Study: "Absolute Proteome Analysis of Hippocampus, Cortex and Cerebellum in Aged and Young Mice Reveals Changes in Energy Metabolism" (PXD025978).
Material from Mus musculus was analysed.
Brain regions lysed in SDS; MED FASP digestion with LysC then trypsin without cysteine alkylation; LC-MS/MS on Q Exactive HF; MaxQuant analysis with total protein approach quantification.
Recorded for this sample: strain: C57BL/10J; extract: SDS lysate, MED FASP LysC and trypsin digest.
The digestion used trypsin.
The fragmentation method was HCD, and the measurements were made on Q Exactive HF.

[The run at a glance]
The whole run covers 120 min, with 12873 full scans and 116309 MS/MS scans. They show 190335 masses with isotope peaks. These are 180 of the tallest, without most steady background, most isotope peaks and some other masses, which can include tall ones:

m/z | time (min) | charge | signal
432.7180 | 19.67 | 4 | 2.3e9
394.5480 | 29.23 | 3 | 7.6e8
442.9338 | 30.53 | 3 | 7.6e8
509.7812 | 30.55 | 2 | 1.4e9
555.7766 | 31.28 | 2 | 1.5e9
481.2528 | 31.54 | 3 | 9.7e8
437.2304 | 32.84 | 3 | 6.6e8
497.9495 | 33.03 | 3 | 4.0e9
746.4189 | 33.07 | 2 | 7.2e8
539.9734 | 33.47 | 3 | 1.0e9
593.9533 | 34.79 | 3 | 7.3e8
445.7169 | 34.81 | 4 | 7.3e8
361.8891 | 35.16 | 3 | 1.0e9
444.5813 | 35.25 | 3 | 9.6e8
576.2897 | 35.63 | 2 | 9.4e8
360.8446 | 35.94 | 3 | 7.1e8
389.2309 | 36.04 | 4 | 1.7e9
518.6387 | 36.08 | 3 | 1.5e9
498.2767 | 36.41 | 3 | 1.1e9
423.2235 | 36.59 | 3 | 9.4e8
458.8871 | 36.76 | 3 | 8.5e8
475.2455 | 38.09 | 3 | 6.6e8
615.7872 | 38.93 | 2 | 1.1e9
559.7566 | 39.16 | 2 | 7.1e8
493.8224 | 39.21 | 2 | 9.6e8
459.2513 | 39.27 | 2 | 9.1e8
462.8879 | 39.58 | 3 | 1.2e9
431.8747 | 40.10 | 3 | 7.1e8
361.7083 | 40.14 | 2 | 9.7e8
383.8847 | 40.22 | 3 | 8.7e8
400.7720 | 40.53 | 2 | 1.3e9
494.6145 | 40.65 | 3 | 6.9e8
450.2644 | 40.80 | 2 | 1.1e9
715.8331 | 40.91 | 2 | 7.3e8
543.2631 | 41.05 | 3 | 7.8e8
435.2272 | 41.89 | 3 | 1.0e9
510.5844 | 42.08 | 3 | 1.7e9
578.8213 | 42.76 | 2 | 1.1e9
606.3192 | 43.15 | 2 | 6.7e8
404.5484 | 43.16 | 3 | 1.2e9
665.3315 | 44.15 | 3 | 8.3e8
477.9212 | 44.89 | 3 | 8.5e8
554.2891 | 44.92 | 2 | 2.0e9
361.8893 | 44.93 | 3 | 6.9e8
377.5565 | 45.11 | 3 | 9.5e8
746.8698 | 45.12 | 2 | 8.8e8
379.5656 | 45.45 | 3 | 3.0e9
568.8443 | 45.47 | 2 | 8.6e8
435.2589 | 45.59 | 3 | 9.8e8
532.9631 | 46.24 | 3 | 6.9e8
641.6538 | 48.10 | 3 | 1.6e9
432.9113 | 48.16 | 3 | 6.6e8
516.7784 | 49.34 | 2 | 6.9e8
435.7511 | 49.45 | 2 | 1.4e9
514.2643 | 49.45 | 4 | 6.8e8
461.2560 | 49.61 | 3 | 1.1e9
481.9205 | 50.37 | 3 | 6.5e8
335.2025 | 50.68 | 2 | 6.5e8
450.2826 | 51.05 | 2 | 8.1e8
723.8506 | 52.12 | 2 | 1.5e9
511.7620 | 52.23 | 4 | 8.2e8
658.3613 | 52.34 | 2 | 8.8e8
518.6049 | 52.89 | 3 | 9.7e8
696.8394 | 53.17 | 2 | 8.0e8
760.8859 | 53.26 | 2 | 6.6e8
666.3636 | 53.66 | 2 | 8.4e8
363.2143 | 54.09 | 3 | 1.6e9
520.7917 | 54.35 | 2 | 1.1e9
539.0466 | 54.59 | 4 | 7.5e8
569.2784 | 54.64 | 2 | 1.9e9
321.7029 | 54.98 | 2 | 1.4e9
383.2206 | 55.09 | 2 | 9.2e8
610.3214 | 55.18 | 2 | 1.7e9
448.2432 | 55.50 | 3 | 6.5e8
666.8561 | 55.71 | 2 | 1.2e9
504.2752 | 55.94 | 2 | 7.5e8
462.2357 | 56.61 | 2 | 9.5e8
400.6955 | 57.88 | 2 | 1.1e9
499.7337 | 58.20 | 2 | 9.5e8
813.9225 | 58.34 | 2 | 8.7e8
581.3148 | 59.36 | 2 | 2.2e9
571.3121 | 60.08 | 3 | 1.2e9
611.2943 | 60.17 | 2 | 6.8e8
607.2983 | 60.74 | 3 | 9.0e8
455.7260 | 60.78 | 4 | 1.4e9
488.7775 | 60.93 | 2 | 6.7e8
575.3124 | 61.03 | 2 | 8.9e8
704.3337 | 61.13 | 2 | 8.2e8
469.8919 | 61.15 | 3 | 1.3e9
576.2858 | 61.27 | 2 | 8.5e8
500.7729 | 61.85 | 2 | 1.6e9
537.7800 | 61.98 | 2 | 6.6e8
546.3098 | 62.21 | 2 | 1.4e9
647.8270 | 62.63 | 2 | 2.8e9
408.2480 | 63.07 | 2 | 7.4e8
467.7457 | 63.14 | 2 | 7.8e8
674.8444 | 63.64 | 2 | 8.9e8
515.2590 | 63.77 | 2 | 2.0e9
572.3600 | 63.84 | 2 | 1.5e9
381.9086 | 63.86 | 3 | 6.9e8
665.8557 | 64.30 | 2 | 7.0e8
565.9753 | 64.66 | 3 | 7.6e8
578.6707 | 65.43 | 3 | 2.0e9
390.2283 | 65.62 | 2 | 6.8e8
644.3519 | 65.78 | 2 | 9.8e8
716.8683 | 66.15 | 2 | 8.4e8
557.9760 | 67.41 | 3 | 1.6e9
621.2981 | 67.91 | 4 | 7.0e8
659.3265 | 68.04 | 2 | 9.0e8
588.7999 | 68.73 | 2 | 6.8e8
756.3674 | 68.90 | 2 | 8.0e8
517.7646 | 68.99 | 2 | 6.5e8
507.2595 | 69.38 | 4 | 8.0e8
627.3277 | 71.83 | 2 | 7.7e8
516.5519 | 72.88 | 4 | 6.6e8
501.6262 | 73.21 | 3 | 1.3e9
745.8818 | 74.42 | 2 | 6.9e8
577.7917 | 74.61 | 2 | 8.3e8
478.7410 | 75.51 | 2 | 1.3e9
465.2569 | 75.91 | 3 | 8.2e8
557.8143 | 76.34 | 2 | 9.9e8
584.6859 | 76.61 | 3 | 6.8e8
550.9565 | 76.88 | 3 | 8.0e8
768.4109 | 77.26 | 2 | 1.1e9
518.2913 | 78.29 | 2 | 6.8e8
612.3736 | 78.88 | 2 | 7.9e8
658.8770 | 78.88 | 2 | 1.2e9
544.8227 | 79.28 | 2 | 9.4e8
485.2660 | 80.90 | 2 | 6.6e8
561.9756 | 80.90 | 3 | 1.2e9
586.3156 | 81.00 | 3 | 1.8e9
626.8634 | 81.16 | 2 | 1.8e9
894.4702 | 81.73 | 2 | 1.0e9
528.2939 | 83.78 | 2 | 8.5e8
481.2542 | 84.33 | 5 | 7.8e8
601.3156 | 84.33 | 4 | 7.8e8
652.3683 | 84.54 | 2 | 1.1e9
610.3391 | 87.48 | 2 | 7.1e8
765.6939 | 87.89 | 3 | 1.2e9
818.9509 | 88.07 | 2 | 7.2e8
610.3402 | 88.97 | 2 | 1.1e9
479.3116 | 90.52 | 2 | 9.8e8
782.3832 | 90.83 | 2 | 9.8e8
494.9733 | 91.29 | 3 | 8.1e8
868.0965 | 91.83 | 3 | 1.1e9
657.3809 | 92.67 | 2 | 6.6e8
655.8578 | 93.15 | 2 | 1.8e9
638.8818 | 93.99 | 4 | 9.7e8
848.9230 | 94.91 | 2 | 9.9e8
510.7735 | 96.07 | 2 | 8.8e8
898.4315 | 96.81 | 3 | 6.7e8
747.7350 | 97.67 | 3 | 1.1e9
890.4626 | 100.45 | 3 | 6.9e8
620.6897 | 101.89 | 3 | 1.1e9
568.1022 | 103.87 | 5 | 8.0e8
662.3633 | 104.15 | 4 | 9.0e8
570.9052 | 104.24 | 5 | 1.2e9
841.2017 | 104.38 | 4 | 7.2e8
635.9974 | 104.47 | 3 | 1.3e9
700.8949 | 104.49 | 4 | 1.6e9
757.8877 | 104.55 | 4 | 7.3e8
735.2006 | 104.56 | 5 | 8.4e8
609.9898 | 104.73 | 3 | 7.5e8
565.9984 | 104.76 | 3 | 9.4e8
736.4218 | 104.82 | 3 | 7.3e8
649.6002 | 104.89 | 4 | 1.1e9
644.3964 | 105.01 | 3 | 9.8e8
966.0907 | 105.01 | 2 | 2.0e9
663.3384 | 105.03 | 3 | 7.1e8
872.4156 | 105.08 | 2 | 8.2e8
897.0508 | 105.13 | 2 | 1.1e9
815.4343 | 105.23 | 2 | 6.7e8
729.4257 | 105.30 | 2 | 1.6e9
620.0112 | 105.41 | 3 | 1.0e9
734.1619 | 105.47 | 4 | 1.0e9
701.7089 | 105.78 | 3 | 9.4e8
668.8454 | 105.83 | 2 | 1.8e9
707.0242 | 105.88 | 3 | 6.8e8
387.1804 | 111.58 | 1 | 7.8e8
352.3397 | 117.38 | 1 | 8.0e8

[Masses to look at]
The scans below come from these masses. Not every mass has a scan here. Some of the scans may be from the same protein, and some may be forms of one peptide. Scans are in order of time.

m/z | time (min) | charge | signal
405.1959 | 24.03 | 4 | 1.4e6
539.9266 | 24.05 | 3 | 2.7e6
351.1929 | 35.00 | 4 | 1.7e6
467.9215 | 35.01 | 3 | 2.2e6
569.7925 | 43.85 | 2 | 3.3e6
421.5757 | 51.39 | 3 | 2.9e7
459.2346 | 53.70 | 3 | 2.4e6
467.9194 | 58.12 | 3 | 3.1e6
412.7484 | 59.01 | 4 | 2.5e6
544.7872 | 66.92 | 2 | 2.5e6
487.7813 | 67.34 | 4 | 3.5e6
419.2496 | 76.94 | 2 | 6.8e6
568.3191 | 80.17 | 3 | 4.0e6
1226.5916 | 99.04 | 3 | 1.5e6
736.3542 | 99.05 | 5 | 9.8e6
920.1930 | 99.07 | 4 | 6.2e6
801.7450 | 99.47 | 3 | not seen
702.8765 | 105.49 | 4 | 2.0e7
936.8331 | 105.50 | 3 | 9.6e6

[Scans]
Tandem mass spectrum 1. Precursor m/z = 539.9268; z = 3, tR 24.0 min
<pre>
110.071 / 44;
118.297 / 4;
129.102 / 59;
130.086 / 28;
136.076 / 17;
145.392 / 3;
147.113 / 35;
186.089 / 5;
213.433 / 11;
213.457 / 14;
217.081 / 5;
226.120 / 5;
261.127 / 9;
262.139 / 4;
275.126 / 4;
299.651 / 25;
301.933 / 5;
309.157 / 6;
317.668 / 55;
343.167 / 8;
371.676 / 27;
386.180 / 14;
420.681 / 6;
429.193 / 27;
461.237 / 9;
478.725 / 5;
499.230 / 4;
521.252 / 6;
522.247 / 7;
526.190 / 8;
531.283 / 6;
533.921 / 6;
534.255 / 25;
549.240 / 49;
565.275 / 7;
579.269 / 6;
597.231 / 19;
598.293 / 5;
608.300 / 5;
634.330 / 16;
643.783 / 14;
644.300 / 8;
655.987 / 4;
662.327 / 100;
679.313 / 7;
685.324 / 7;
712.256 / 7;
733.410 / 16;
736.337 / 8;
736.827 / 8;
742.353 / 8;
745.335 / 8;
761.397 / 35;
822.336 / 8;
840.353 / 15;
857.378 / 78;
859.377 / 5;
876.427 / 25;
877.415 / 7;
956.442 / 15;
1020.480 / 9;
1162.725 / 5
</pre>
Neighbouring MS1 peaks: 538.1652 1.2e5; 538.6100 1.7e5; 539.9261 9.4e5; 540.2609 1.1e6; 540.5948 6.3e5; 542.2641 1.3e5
What it could be:
- NDRYIVN[Deamidated]GSHEANK [0.99]
Protein: Eukaryotic translation initiation factor 5 (Eif5, P59325)
Marked peaks:
110.07 immonium H
129.10 y1-H2O
130.09 y1-NH3
136.08 immonium Y
147.11 y1
186.09 internal AN
275.13 b4++
299.65 y5++
343.17 y6++
371.68 y7++
386.18 b3
420.68 y8-NH3++
429.19 y8++
461.24 y4
478.73 y9++
533.92 prec-H2O+++
534.26 prec-NH3+++
549.24 b4
579.27 b10++
598.29 y5
634.33 a5
643.78 b11++
662.33 b5
679.31 b12++
685.32 y6
736.34 b13++
742.35 y7
761.40 b6
840.35 y8-NH3
857.38 y8
876.43 b7
956.44 y9
1020.48 b9

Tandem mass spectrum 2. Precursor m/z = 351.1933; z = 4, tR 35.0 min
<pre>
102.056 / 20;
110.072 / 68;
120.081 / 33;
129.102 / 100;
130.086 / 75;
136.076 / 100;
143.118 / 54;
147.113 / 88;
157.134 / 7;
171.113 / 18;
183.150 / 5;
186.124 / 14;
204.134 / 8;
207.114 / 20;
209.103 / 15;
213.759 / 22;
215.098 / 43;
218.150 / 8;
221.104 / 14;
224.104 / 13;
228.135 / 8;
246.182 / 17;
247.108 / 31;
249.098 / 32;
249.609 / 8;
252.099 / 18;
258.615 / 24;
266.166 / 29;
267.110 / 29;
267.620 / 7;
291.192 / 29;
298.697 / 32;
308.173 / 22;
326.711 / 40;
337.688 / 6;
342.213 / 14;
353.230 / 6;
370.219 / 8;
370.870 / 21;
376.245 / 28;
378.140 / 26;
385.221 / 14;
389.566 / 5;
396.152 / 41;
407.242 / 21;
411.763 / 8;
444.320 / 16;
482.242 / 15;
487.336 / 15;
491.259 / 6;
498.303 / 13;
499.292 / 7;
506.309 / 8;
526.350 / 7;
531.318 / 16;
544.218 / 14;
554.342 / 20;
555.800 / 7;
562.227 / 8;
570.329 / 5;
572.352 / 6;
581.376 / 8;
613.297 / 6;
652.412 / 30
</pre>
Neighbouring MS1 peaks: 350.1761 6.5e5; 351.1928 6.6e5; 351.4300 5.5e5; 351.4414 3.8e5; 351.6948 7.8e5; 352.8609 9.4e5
What it could be:
- EHEPSAVAHVVVK [0.99]
Protein: FAT atypical cadherin 1 (Fat1, A0A1L1SQU7)
Marked peaks:
102.06 a1
110.07 immonium H
129.10 y1-H2O
130.09 y1-NH3
143.12 internal AV-CO
147.11 y1
171.11 internal AV
209.10 internal AH
246.18 y2
247.11 b4++
249.10 b2-H2O
267.11 b2
291.19 y5++
308.17 internal VAH
326.71 y6++
376.25 y7++
378.14 b3-H2O
396.15 b3
407.24 internal VAHV
411.76 y8++
444.32 y4
562.23 b5-H2O
581.38 y5
652.41 y6

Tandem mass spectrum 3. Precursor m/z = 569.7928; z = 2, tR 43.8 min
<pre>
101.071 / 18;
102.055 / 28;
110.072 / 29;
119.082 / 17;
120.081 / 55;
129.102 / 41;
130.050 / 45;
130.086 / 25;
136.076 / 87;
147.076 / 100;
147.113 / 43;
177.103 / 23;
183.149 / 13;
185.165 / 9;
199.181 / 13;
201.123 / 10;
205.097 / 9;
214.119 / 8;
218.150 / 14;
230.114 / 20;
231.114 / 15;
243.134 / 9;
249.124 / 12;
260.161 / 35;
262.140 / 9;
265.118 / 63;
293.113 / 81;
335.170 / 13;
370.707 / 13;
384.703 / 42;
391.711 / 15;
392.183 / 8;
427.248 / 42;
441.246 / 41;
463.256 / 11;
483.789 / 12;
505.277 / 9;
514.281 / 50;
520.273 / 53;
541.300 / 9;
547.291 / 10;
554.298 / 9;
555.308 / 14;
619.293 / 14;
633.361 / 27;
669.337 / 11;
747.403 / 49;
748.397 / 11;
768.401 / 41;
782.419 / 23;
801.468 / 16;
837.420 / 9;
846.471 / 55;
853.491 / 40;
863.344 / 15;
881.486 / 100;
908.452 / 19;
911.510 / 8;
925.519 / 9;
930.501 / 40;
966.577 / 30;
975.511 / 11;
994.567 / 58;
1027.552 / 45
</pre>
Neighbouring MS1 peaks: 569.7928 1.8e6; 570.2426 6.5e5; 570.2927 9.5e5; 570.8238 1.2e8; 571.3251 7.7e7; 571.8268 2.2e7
What it could be:
- YEVNIGSSAAK [0.99]
Protein: FAT atypical cadherin 1 (Fat1, A0A1L1SQU7)
Marked peaks:
102.06 immonium E
129.10 y1-H2O
130.09 y1-NH3
136.08 immonium Y
147.11 y1
201.12 y2-NH3
218.15 y2
230.11 internal SAA
265.12 a2
293.11 b2
392.18 b3
463.26 y5
520.27 y6
633.36 y7
747.40 y8
846.47 y9
975.51 y10

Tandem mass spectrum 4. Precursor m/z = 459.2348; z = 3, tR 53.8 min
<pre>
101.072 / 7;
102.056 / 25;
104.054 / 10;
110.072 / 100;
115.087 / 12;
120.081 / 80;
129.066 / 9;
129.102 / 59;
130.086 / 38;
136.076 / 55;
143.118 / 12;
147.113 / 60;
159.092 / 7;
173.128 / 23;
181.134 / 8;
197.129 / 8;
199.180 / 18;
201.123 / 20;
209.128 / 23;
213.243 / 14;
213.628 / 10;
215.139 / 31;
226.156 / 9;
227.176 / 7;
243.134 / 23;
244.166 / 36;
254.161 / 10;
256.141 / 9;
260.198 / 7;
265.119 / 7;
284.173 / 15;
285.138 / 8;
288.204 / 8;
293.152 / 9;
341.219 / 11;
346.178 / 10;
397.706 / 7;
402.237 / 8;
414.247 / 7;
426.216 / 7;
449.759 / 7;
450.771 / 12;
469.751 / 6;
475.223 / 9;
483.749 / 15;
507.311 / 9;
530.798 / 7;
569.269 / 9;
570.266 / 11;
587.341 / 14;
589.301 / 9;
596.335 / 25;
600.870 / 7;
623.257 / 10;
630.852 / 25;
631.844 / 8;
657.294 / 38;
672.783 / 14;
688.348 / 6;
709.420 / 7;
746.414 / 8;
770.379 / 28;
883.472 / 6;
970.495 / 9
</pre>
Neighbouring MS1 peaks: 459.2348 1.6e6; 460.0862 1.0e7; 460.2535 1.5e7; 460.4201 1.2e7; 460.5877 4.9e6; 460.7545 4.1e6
What it could be:
- LEYSILSGNDHK [0.99]
Protein: FAT atypical cadherin 1 (Fat1, A0A1L1SQU7)
Marked peaks:
102.06 immonium E
110.07 immonium H
129.10 y1-H2O
130.09 y1-NH3
136.08 immonium Y
147.11 y1
215.14 a2
243.13 b2
284.17 y2
475.22 b4-H2O
570.27 y5
657.29 y6
688.35 prec++
770.38 y7
883.47 y8
970.50 y9

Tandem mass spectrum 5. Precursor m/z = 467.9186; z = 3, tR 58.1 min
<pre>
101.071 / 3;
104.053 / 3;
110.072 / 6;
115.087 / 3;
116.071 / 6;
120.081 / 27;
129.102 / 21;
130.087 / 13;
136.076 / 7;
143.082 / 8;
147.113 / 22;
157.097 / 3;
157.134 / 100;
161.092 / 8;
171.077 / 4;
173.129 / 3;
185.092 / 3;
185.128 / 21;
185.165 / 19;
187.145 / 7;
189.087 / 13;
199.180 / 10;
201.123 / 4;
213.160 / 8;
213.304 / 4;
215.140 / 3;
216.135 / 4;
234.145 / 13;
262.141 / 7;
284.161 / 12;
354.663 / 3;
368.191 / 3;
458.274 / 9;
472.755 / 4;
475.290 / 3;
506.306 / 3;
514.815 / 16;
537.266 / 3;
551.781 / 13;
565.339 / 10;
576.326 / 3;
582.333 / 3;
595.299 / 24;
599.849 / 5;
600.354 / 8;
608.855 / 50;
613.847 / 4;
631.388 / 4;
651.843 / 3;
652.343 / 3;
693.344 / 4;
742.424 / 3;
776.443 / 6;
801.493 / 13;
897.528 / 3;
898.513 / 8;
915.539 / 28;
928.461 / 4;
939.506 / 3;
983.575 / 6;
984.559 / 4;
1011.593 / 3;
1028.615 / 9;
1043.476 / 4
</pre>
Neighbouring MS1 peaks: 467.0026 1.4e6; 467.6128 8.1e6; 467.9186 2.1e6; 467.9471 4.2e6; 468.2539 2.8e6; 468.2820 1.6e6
What it could be:
- VLSPLDREVMDK [0.90]
Protein: FAT atypical cadherin 1 (Fat1, A0A1L1SQU7)
Marked peaks:
104.05 immonium M
129.10 y1-H2O
130.09 y1-NH3
147.11 y1
185.17 a2
213.16 b2
262.14 y2
368.19 y9+++
551.78 y9++
595.30 y10++
651.84 y11++
652.34 y11++ iso1
Probably mixed in: AISTLNGLRLQSK (3+, m/z 467.61): b2 185.13, y2 234.15, y4 475.29, y5 631.39, y7 801.49, y8 915.54

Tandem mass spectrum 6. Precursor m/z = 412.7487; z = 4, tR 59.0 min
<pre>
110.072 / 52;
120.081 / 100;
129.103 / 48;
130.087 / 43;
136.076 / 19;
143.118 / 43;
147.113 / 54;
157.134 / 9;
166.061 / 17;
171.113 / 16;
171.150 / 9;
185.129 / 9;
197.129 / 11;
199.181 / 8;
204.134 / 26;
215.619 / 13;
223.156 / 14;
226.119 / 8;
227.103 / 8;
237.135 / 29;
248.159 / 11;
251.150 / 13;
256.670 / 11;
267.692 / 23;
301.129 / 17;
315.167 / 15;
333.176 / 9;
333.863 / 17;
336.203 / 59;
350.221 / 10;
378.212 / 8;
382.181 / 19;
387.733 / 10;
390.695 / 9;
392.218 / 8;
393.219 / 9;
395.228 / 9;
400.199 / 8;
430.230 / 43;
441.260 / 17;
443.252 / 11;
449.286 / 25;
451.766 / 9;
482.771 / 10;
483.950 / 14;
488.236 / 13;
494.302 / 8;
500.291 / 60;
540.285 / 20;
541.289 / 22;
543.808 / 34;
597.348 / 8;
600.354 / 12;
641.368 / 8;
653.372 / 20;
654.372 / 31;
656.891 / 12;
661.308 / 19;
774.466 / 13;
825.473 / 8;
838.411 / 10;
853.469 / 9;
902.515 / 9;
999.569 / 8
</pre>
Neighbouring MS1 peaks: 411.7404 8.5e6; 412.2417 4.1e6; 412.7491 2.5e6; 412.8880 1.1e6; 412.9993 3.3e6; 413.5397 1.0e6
What it could be:
- VVHIISPQFRAGPVK [0.99]
Protein: FAT atypical cadherin 1 (Fat1, A0A1L1SQU7)
Marked peaks:
110.07 immonium H
120.08 immonium F
129.10 y1-H2O
130.09 y1-NH3
147.11 y1
171.15 a2
197.13 internal PV
223.16 internal HI-CO
226.12 internal PQ
237.14 internal VH
251.15 internal HI
333.86 y9+++
336.20 b3
350.22 internal VHI
387.73 y7++
443.25 y8-NH3++
449.29 b4
451.77 y8++
483.95 y13+++
500.29 y9++
543.81 y10++
600.35 y11++
653.37 b12++
656.89 y12++
774.47 y7
902.52 y8
999.57 y9
Probably mixed in: VYHFNFPEGK (3+, m/z 413.21): y2 204.13, y3 333.18, b3 400.20, y4 430.23, b5 661.31, y7 838.41

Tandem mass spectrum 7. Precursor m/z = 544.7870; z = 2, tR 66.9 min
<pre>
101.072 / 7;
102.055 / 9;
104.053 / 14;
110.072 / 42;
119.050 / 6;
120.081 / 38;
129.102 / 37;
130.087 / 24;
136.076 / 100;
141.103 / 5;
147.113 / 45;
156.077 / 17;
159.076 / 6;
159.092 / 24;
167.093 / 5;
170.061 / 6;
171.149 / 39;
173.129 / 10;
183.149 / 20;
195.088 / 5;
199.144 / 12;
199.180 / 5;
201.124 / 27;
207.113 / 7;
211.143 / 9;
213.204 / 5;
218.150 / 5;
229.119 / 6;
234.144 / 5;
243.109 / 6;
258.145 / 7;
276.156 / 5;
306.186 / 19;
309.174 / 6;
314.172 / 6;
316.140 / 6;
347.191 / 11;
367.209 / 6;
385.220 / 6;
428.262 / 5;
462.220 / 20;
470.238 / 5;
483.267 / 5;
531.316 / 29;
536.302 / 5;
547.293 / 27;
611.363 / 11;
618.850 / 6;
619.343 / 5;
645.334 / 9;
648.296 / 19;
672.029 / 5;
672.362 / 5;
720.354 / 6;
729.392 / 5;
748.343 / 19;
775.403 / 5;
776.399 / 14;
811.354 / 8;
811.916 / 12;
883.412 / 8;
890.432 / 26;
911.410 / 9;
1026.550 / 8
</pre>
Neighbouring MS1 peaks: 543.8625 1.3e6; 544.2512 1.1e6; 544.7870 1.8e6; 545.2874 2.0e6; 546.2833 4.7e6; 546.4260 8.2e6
What it could be:
- VVDLDPCLSK [0.99]
Protein: FAT atypical cadherin 1 (Fat1, A0A1L1SQU7)
Marked peaks:
129.10 y1-H2O
130.09 y1-NH3
147.11 y1
171.15 a2
199.14 b2
234.14 y2
314.17 b3
547.29 y5
775.40 y7
890.43 y8

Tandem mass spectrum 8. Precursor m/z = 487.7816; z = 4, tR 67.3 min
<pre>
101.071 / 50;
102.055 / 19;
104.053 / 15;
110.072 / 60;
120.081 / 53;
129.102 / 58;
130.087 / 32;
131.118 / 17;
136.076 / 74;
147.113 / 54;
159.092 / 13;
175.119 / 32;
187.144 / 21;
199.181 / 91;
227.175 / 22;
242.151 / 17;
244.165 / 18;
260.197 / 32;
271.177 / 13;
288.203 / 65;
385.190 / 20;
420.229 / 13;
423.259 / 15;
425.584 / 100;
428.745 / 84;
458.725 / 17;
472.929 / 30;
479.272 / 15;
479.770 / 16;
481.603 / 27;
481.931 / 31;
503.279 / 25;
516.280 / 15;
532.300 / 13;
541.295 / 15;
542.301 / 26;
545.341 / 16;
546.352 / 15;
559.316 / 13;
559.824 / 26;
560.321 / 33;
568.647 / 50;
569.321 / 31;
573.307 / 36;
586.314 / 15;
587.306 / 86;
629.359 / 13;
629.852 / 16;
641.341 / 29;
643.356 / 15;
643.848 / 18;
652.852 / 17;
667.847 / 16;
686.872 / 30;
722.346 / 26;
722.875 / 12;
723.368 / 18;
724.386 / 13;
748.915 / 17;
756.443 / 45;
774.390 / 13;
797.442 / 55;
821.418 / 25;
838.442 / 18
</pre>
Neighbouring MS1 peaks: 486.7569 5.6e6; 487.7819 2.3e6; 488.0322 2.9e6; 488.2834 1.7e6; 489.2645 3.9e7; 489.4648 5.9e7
What it could be:
- IIQPLDREVQPVHYLK [0.99]
Protein: FAT atypical cadherin 1 (Fat1, A0A1L1SQU7)
Marked peaks:
101.07 immonium Q
102.06 immonium E
110.07 immonium H
129.10 y1-H2O
130.09 y1-NH3
136.08 immonium Y
147.11 y1
199.18 a2
227.18 b2
260.20 y2
423.26 y3
560.32 y4
748.92 y12++
756.44 y6
797.44 y13++

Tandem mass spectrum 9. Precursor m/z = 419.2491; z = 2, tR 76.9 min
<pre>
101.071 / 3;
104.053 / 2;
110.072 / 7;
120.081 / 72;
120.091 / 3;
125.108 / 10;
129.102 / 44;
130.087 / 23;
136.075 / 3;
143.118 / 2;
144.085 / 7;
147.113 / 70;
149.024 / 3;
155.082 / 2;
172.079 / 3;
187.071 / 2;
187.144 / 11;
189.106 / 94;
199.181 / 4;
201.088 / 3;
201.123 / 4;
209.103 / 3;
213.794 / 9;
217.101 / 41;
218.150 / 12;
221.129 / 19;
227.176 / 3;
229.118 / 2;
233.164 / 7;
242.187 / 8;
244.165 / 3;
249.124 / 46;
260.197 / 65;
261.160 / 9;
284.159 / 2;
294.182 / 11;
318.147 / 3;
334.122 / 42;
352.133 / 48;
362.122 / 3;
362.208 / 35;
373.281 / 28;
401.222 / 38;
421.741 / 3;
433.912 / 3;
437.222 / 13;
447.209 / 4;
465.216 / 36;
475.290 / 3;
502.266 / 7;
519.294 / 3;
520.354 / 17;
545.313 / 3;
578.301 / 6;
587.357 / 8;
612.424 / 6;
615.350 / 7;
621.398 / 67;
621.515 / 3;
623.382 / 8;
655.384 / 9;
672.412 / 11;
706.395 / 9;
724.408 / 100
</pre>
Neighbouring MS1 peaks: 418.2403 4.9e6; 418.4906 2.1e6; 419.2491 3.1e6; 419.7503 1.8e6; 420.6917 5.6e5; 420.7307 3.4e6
What it could be:
- LCTFILK [0.99]
Protein: Eukaryotic translation initiation factor 5 (Eif5, P59325)
Marked peaks:
120.08 immonium F
129.10 y1-H2O
130.09 y1-NH3
147.11 y1
189.11 a2
199.18 internal IL-CO
217.10 b2
221.13 internal TF-CO
227.18 internal IL
233.16 internal FI-CO
242.19 y2-H2O
249.12 internal TF
260.20 y2
261.16 internal FI
318.15 b3
334.12 internal CTF-H2O
352.13 internal CTF
362.21 internal TFI
373.28 y3
437.22 a4
447.21 b4-H2O
465.22 b4
475.29 internal TFIL
520.35 y4
578.30 b5
621.40 y5
706.40 y6-H2O
724.41 y6

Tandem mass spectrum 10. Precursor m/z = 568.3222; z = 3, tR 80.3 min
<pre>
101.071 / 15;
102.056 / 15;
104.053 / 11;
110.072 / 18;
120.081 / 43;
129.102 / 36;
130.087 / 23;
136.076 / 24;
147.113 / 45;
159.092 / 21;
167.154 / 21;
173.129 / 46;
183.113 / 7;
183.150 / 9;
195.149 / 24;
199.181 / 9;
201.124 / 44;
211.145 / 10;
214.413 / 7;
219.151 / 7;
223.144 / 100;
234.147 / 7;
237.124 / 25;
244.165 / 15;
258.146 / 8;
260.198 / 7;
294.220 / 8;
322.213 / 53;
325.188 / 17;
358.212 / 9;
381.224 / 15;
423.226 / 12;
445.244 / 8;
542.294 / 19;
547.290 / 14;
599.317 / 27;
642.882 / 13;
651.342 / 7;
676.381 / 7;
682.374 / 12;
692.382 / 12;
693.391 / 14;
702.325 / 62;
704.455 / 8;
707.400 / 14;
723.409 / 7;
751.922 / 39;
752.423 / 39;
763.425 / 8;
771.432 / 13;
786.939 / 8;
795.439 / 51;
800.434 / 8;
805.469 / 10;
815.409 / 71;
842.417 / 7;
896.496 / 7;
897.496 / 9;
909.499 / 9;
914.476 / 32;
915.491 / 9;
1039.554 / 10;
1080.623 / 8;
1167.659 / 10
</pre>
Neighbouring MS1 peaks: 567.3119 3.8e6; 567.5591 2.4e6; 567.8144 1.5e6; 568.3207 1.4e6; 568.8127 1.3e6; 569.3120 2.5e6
What it could be:
- LSGAVRIVQQLDFEK [0.90]
Protein: FAT atypical cadherin 1 (Fat1, A0A1L1SQU7)
Marked peaks:
101.07 immonium Q
102.06 immonium E
120.08 immonium F
129.10 y1-H2O
130.09 y1-NH3
147.11 y1
173.13 a2
183.11 b2-H2O
201.12 b2
258.15 b3
423.23 y3
651.34 y5
723.41 y12++
751.92 y13++
752.42 y13++ iso1
795.44 y14++

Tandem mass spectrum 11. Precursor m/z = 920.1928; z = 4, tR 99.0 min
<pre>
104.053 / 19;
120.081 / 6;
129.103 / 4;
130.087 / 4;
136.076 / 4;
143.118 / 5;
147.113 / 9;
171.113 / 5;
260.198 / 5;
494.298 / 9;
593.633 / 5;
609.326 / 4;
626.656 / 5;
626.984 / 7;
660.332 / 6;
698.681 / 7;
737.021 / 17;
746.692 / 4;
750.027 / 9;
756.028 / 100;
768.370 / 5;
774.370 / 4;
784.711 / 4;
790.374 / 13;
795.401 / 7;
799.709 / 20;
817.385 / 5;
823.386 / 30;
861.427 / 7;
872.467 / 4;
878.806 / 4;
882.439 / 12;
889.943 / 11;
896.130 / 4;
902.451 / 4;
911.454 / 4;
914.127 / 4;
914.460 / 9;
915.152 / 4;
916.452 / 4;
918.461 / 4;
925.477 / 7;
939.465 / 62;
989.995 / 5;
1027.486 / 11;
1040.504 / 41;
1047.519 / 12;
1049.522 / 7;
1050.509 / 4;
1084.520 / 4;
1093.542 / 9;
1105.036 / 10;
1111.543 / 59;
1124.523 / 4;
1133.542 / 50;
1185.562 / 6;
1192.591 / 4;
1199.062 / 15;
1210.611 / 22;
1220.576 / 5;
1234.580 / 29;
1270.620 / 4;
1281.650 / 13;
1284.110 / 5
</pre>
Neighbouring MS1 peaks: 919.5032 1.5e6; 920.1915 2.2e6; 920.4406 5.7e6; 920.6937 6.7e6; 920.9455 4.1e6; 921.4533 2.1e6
What it could be:
- GDRAGVLAGHDNRVSCLGVTDDGMAVATGSWDSFLK [0.99]
Protein: Guanine nucleotide-binding protein G(I)/G(S)/G(T) subunit beta-2 (Gnb2, P62880)
Marked peaks:
104.05 immonium M
120.08 immonium F
129.10 y1-H2O
130.09 y1-NH3
143.12 internal LG-CO
147.11 y1
171.11 internal LG
260.20 y2
494.30 y4
593.63 b18+++
609.33 y5
626.66 b19+++
660.33 b13++
698.68 b21+++
737.02 b22+++
756.03 b23+++
795.40 y6
799.71 b24+++
823.39 b25+++
861.43 b17++
882.44 y7
889.94 b18++
939.47 y8
990.00 b20++
1040.50 y9
1047.52 b21++
1049.52 b11
1093.54 y32+++
1105.04 b22++
1111.54 y10
1124.52 b23-H2O++
1133.54 b23++
1192.59 y11-H2O
1199.06 b24++
1210.61 y11
1234.58 b25++
1281.65 y12
1284.11 b26++

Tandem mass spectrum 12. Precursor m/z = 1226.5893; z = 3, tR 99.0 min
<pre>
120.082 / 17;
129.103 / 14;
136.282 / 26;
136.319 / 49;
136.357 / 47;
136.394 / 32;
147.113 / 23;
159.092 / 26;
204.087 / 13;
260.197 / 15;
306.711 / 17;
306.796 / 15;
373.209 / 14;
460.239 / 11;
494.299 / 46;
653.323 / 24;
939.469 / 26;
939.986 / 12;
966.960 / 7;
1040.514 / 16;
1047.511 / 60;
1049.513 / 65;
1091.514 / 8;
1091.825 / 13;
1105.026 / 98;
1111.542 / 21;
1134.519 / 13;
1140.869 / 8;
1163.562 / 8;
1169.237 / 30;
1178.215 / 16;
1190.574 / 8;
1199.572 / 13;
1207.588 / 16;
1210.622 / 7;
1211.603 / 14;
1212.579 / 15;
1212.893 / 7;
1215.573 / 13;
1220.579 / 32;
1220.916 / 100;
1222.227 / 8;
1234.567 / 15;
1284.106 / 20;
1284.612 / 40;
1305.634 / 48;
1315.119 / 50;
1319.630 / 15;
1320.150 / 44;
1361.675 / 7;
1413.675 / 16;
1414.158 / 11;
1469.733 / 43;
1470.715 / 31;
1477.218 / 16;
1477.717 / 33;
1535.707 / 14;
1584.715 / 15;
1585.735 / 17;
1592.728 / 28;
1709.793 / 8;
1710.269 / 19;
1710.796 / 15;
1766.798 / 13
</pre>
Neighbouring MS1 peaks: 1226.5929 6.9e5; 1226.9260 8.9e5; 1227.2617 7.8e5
The same neutral mass as scan 11, in a different charge state and at about the same time. The peaks in common include scan 11's b26++, y1, y2, y4, y8, y9, y10 and y11.
What it could be:
- GDRAGVLAGHDNRVSCLGVTDDGMAVATGSWDSFLK [0.90]
Protein: Guanine nucleotide-binding protein G(I)/G(S)/G(T) subunit beta-2 (Gnb2, P62880)
Marked peaks:
120.08 immonium F
129.10 y1-H2O
147.11 y1
159.09 immonium W
260.20 y2
494.30 y4
939.47 y8
1040.51 y9
1047.51 b21++
1049.51 b11
1105.03 b22++
1111.54 y10
1163.56 b12
1169.24 y34+++
1207.59 y35+++
1210.62 y11
1220.58 prec-H2O+++
1220.92 prec-NH3+++
1234.57 b25++
1284.11 b26++
1284.61 b26++ iso1
1315.12 y25++
1319.63 b13
1469.73 y14
1584.72 y15
1592.73 b32++
1709.79 b34++

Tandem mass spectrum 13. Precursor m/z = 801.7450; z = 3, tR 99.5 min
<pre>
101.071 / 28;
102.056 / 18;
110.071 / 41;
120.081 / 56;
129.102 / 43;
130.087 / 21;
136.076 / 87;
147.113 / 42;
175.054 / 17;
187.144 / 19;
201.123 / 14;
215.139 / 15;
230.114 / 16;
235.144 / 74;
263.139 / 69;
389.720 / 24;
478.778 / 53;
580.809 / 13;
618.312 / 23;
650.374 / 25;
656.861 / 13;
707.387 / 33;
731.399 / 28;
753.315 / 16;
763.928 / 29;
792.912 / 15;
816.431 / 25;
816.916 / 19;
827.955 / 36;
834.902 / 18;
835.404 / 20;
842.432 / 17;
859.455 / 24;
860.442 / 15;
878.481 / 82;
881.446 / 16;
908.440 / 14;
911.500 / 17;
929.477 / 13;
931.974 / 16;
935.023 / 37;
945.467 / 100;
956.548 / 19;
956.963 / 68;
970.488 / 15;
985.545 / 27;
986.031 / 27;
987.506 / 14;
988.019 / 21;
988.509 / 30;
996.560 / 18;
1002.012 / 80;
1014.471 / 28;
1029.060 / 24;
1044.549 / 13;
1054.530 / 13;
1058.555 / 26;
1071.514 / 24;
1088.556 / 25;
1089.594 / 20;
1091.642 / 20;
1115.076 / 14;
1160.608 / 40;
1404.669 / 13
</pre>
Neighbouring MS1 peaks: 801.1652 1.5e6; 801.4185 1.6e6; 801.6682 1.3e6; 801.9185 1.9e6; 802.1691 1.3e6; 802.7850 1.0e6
What it could be:
- ACGDSTLTQITAGLDPVGRIQMR [0.90]
Protein: Guanine nucleotide-binding protein G(I)/G(S)/G(T) subunit beta-2 (Gnb2, P62880)
Marked peaks:
101.07 immonium Q
175.05 b2
230.11 internal TAG
478.78 y8++
656.86 y12++
707.39 y13++
763.93 y14++
827.96 y15++
878.48 y16++
935.02 y17++
956.55 y8
985.55 y18++
1029.06 y19++
1115.08 y21++
Probably mixed in: TLVEEERLRYLNDEELITQQLNDLEK (4+, m/z 801.67): y1 147.11, b2 215.14, y5 618.31, y6 731.40, y7 859.46, y8 987.51, y9 1088.56

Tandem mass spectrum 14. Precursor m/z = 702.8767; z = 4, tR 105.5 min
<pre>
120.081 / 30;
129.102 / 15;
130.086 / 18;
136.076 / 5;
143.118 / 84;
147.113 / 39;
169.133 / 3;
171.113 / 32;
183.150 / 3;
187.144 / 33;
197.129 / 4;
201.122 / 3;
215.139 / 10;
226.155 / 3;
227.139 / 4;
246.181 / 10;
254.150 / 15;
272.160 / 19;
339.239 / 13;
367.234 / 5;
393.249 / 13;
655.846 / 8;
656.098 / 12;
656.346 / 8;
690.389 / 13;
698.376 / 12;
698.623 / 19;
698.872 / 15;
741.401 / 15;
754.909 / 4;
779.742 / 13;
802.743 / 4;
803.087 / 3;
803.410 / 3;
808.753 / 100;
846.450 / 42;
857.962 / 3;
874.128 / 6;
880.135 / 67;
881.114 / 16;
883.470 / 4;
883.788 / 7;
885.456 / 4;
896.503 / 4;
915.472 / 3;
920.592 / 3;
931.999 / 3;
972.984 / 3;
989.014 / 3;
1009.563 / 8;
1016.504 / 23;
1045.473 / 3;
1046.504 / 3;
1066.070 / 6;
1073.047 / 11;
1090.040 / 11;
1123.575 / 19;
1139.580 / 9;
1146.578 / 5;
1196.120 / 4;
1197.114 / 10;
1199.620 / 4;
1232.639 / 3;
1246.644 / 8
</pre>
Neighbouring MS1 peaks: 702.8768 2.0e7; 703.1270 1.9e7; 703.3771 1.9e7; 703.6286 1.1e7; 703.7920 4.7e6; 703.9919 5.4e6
What it could be:
- GLTLSDDLERTVEERVNILFDFVK [0.90]
Protein: Eukaryotic translation initiation factor 5 (Eif5, P59325)
Marked peaks:
120.08 immonium F
129.10 y1-H2O
130.09 y1-NH3
143.12 a2
147.11 y1
171.11 b2
187.14 internal LT-CO
197.13 y3++
201.12 internal LS
215.14 internal LT
246.18 y2
254.15 b3-H2O
272.16 b3
367.23 b4-H2O
393.25 y3
690.39 y11++
698.38 prec-H2O++++
698.62 prec-NH3++++
698.87 prec-NH3++++ iso1
741.40 y18+++
754.91 y12++
779.74 y19+++
808.75 y20+++
846.45 y21+++
880.14 y22+++
1199.62 b21-H2O++

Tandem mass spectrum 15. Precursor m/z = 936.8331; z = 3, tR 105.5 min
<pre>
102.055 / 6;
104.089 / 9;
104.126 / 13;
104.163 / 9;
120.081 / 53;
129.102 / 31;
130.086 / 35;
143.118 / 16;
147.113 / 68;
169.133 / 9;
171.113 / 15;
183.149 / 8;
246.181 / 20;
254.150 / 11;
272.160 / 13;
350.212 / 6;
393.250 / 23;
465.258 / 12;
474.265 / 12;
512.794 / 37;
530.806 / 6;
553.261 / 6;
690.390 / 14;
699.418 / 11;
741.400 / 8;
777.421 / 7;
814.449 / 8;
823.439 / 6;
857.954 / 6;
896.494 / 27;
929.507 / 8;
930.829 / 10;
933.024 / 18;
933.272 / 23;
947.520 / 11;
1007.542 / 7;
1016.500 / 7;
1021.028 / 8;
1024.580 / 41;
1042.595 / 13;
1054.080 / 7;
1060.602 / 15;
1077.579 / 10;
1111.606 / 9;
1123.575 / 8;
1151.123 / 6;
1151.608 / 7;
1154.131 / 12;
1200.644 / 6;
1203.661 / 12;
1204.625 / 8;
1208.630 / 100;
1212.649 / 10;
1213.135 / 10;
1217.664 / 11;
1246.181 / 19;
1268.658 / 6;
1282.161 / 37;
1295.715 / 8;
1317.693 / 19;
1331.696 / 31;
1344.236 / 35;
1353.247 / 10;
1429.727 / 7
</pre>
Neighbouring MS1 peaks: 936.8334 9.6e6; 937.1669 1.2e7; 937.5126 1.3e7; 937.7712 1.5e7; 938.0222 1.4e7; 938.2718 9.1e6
The same neutral mass as scan 14, at another charge and at about the same time. Recurring here: that scan's b2, b3, y1, y2, y3 and y11++.
What it could be:
- GLTLSDDLERTVEERVNILFDFVK [0.99]
Protein: Eukaryotic translation initiation factor 5 (Eif5, P59325)
Marked peaks:
102.06 immonium E
120.08 immonium F
129.10 y1-H2O
130.09 y1-NH3
143.12 a2
147.11 y1
171.11 b2
246.18 y2
254.15 b3-H2O
272.16 b3
393.25 y3
690.39 y11++
930.83 prec-H2O+++
933.02 y15++
1021.03 b18++
1054.08 y17++
1077.58 b19++
1111.61 y18++
1151.12 b20++
1208.63 b21++
1282.16 b22++
1331.70 b23++
1429.73 b13

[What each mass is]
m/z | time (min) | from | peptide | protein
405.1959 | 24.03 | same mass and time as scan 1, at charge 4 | NDRYIVN[Deamidated]GSHEANK | Eif5
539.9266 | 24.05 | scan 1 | NDRYIVN[Deamidated]GSHEANK | Eif5
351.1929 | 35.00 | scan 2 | EHEPSAVAHVVVK | Fat1
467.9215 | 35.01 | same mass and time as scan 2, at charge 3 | EHEPSAVAHVVVK | Fat1
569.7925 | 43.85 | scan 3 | YEVNIGSSAAK | Fat1
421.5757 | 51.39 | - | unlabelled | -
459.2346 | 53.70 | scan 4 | LEYSILSGNDHK | Fat1
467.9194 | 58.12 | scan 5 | VLSPLDREVMDK | Fat1
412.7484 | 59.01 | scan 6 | VVHIISPQFRAGPVK | Fat1
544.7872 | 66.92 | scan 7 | VVDLDPCLSK | Fat1
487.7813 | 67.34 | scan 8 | IIQPLDREVQPVHYLK | Fat1
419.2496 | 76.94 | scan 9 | LCTFILK | Eif5
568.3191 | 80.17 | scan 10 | LSGAVRIVQQLDFEK | Fat1
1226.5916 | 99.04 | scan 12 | GDRAGVLAGHDNRVSCLGVTDDGMAVATGSWDSFLK | Gnb2
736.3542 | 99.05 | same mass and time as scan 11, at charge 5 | GDRAGVLAGHDNRVSCLGVTDDGMAVATGSWDSFLK | Gnb2
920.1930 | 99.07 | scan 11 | GDRAGVLAGHDNRVSCLGVTDDGMAVATGSWDSFLK | Gnb2
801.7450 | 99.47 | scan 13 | ACGDSTLTQITAGLDPVGRIQMR | Gnb2
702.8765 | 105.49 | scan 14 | GLTLSDDLERTVEERVNILFDFVK | Eif5
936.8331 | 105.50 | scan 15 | GLTLSDDLERTVEERVNILFDFVK | Eif5

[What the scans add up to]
- Scans 1, 9, 14 and 15: 3 peptides of Eukaryotic translation initiation factor 5 (Eif5, P59325). These scans cover residues 71-84, 137-143 and 223-246 of its 429 residues.
- Scans 2, 3, 4, 5, 6, 7, 8 and 10: 8 peptides of FAT atypical cadherin 1 (Fat1, A0A1L1SQU7). These scans cover residues 353-367, 777-788, 880-895, 980-994, 2081-2093, 2450-2461, 2626-2636 and 4361-4370 of its 4645 residues.
- Scans 11, 12 and 13: 2 peptides of Guanine nucleotide-binding protein G(I)/G(S)/G(T) subunit beta-2 (Gnb2, P62880). These scans cover residues 24-46 and 302-337 of its 340 residues.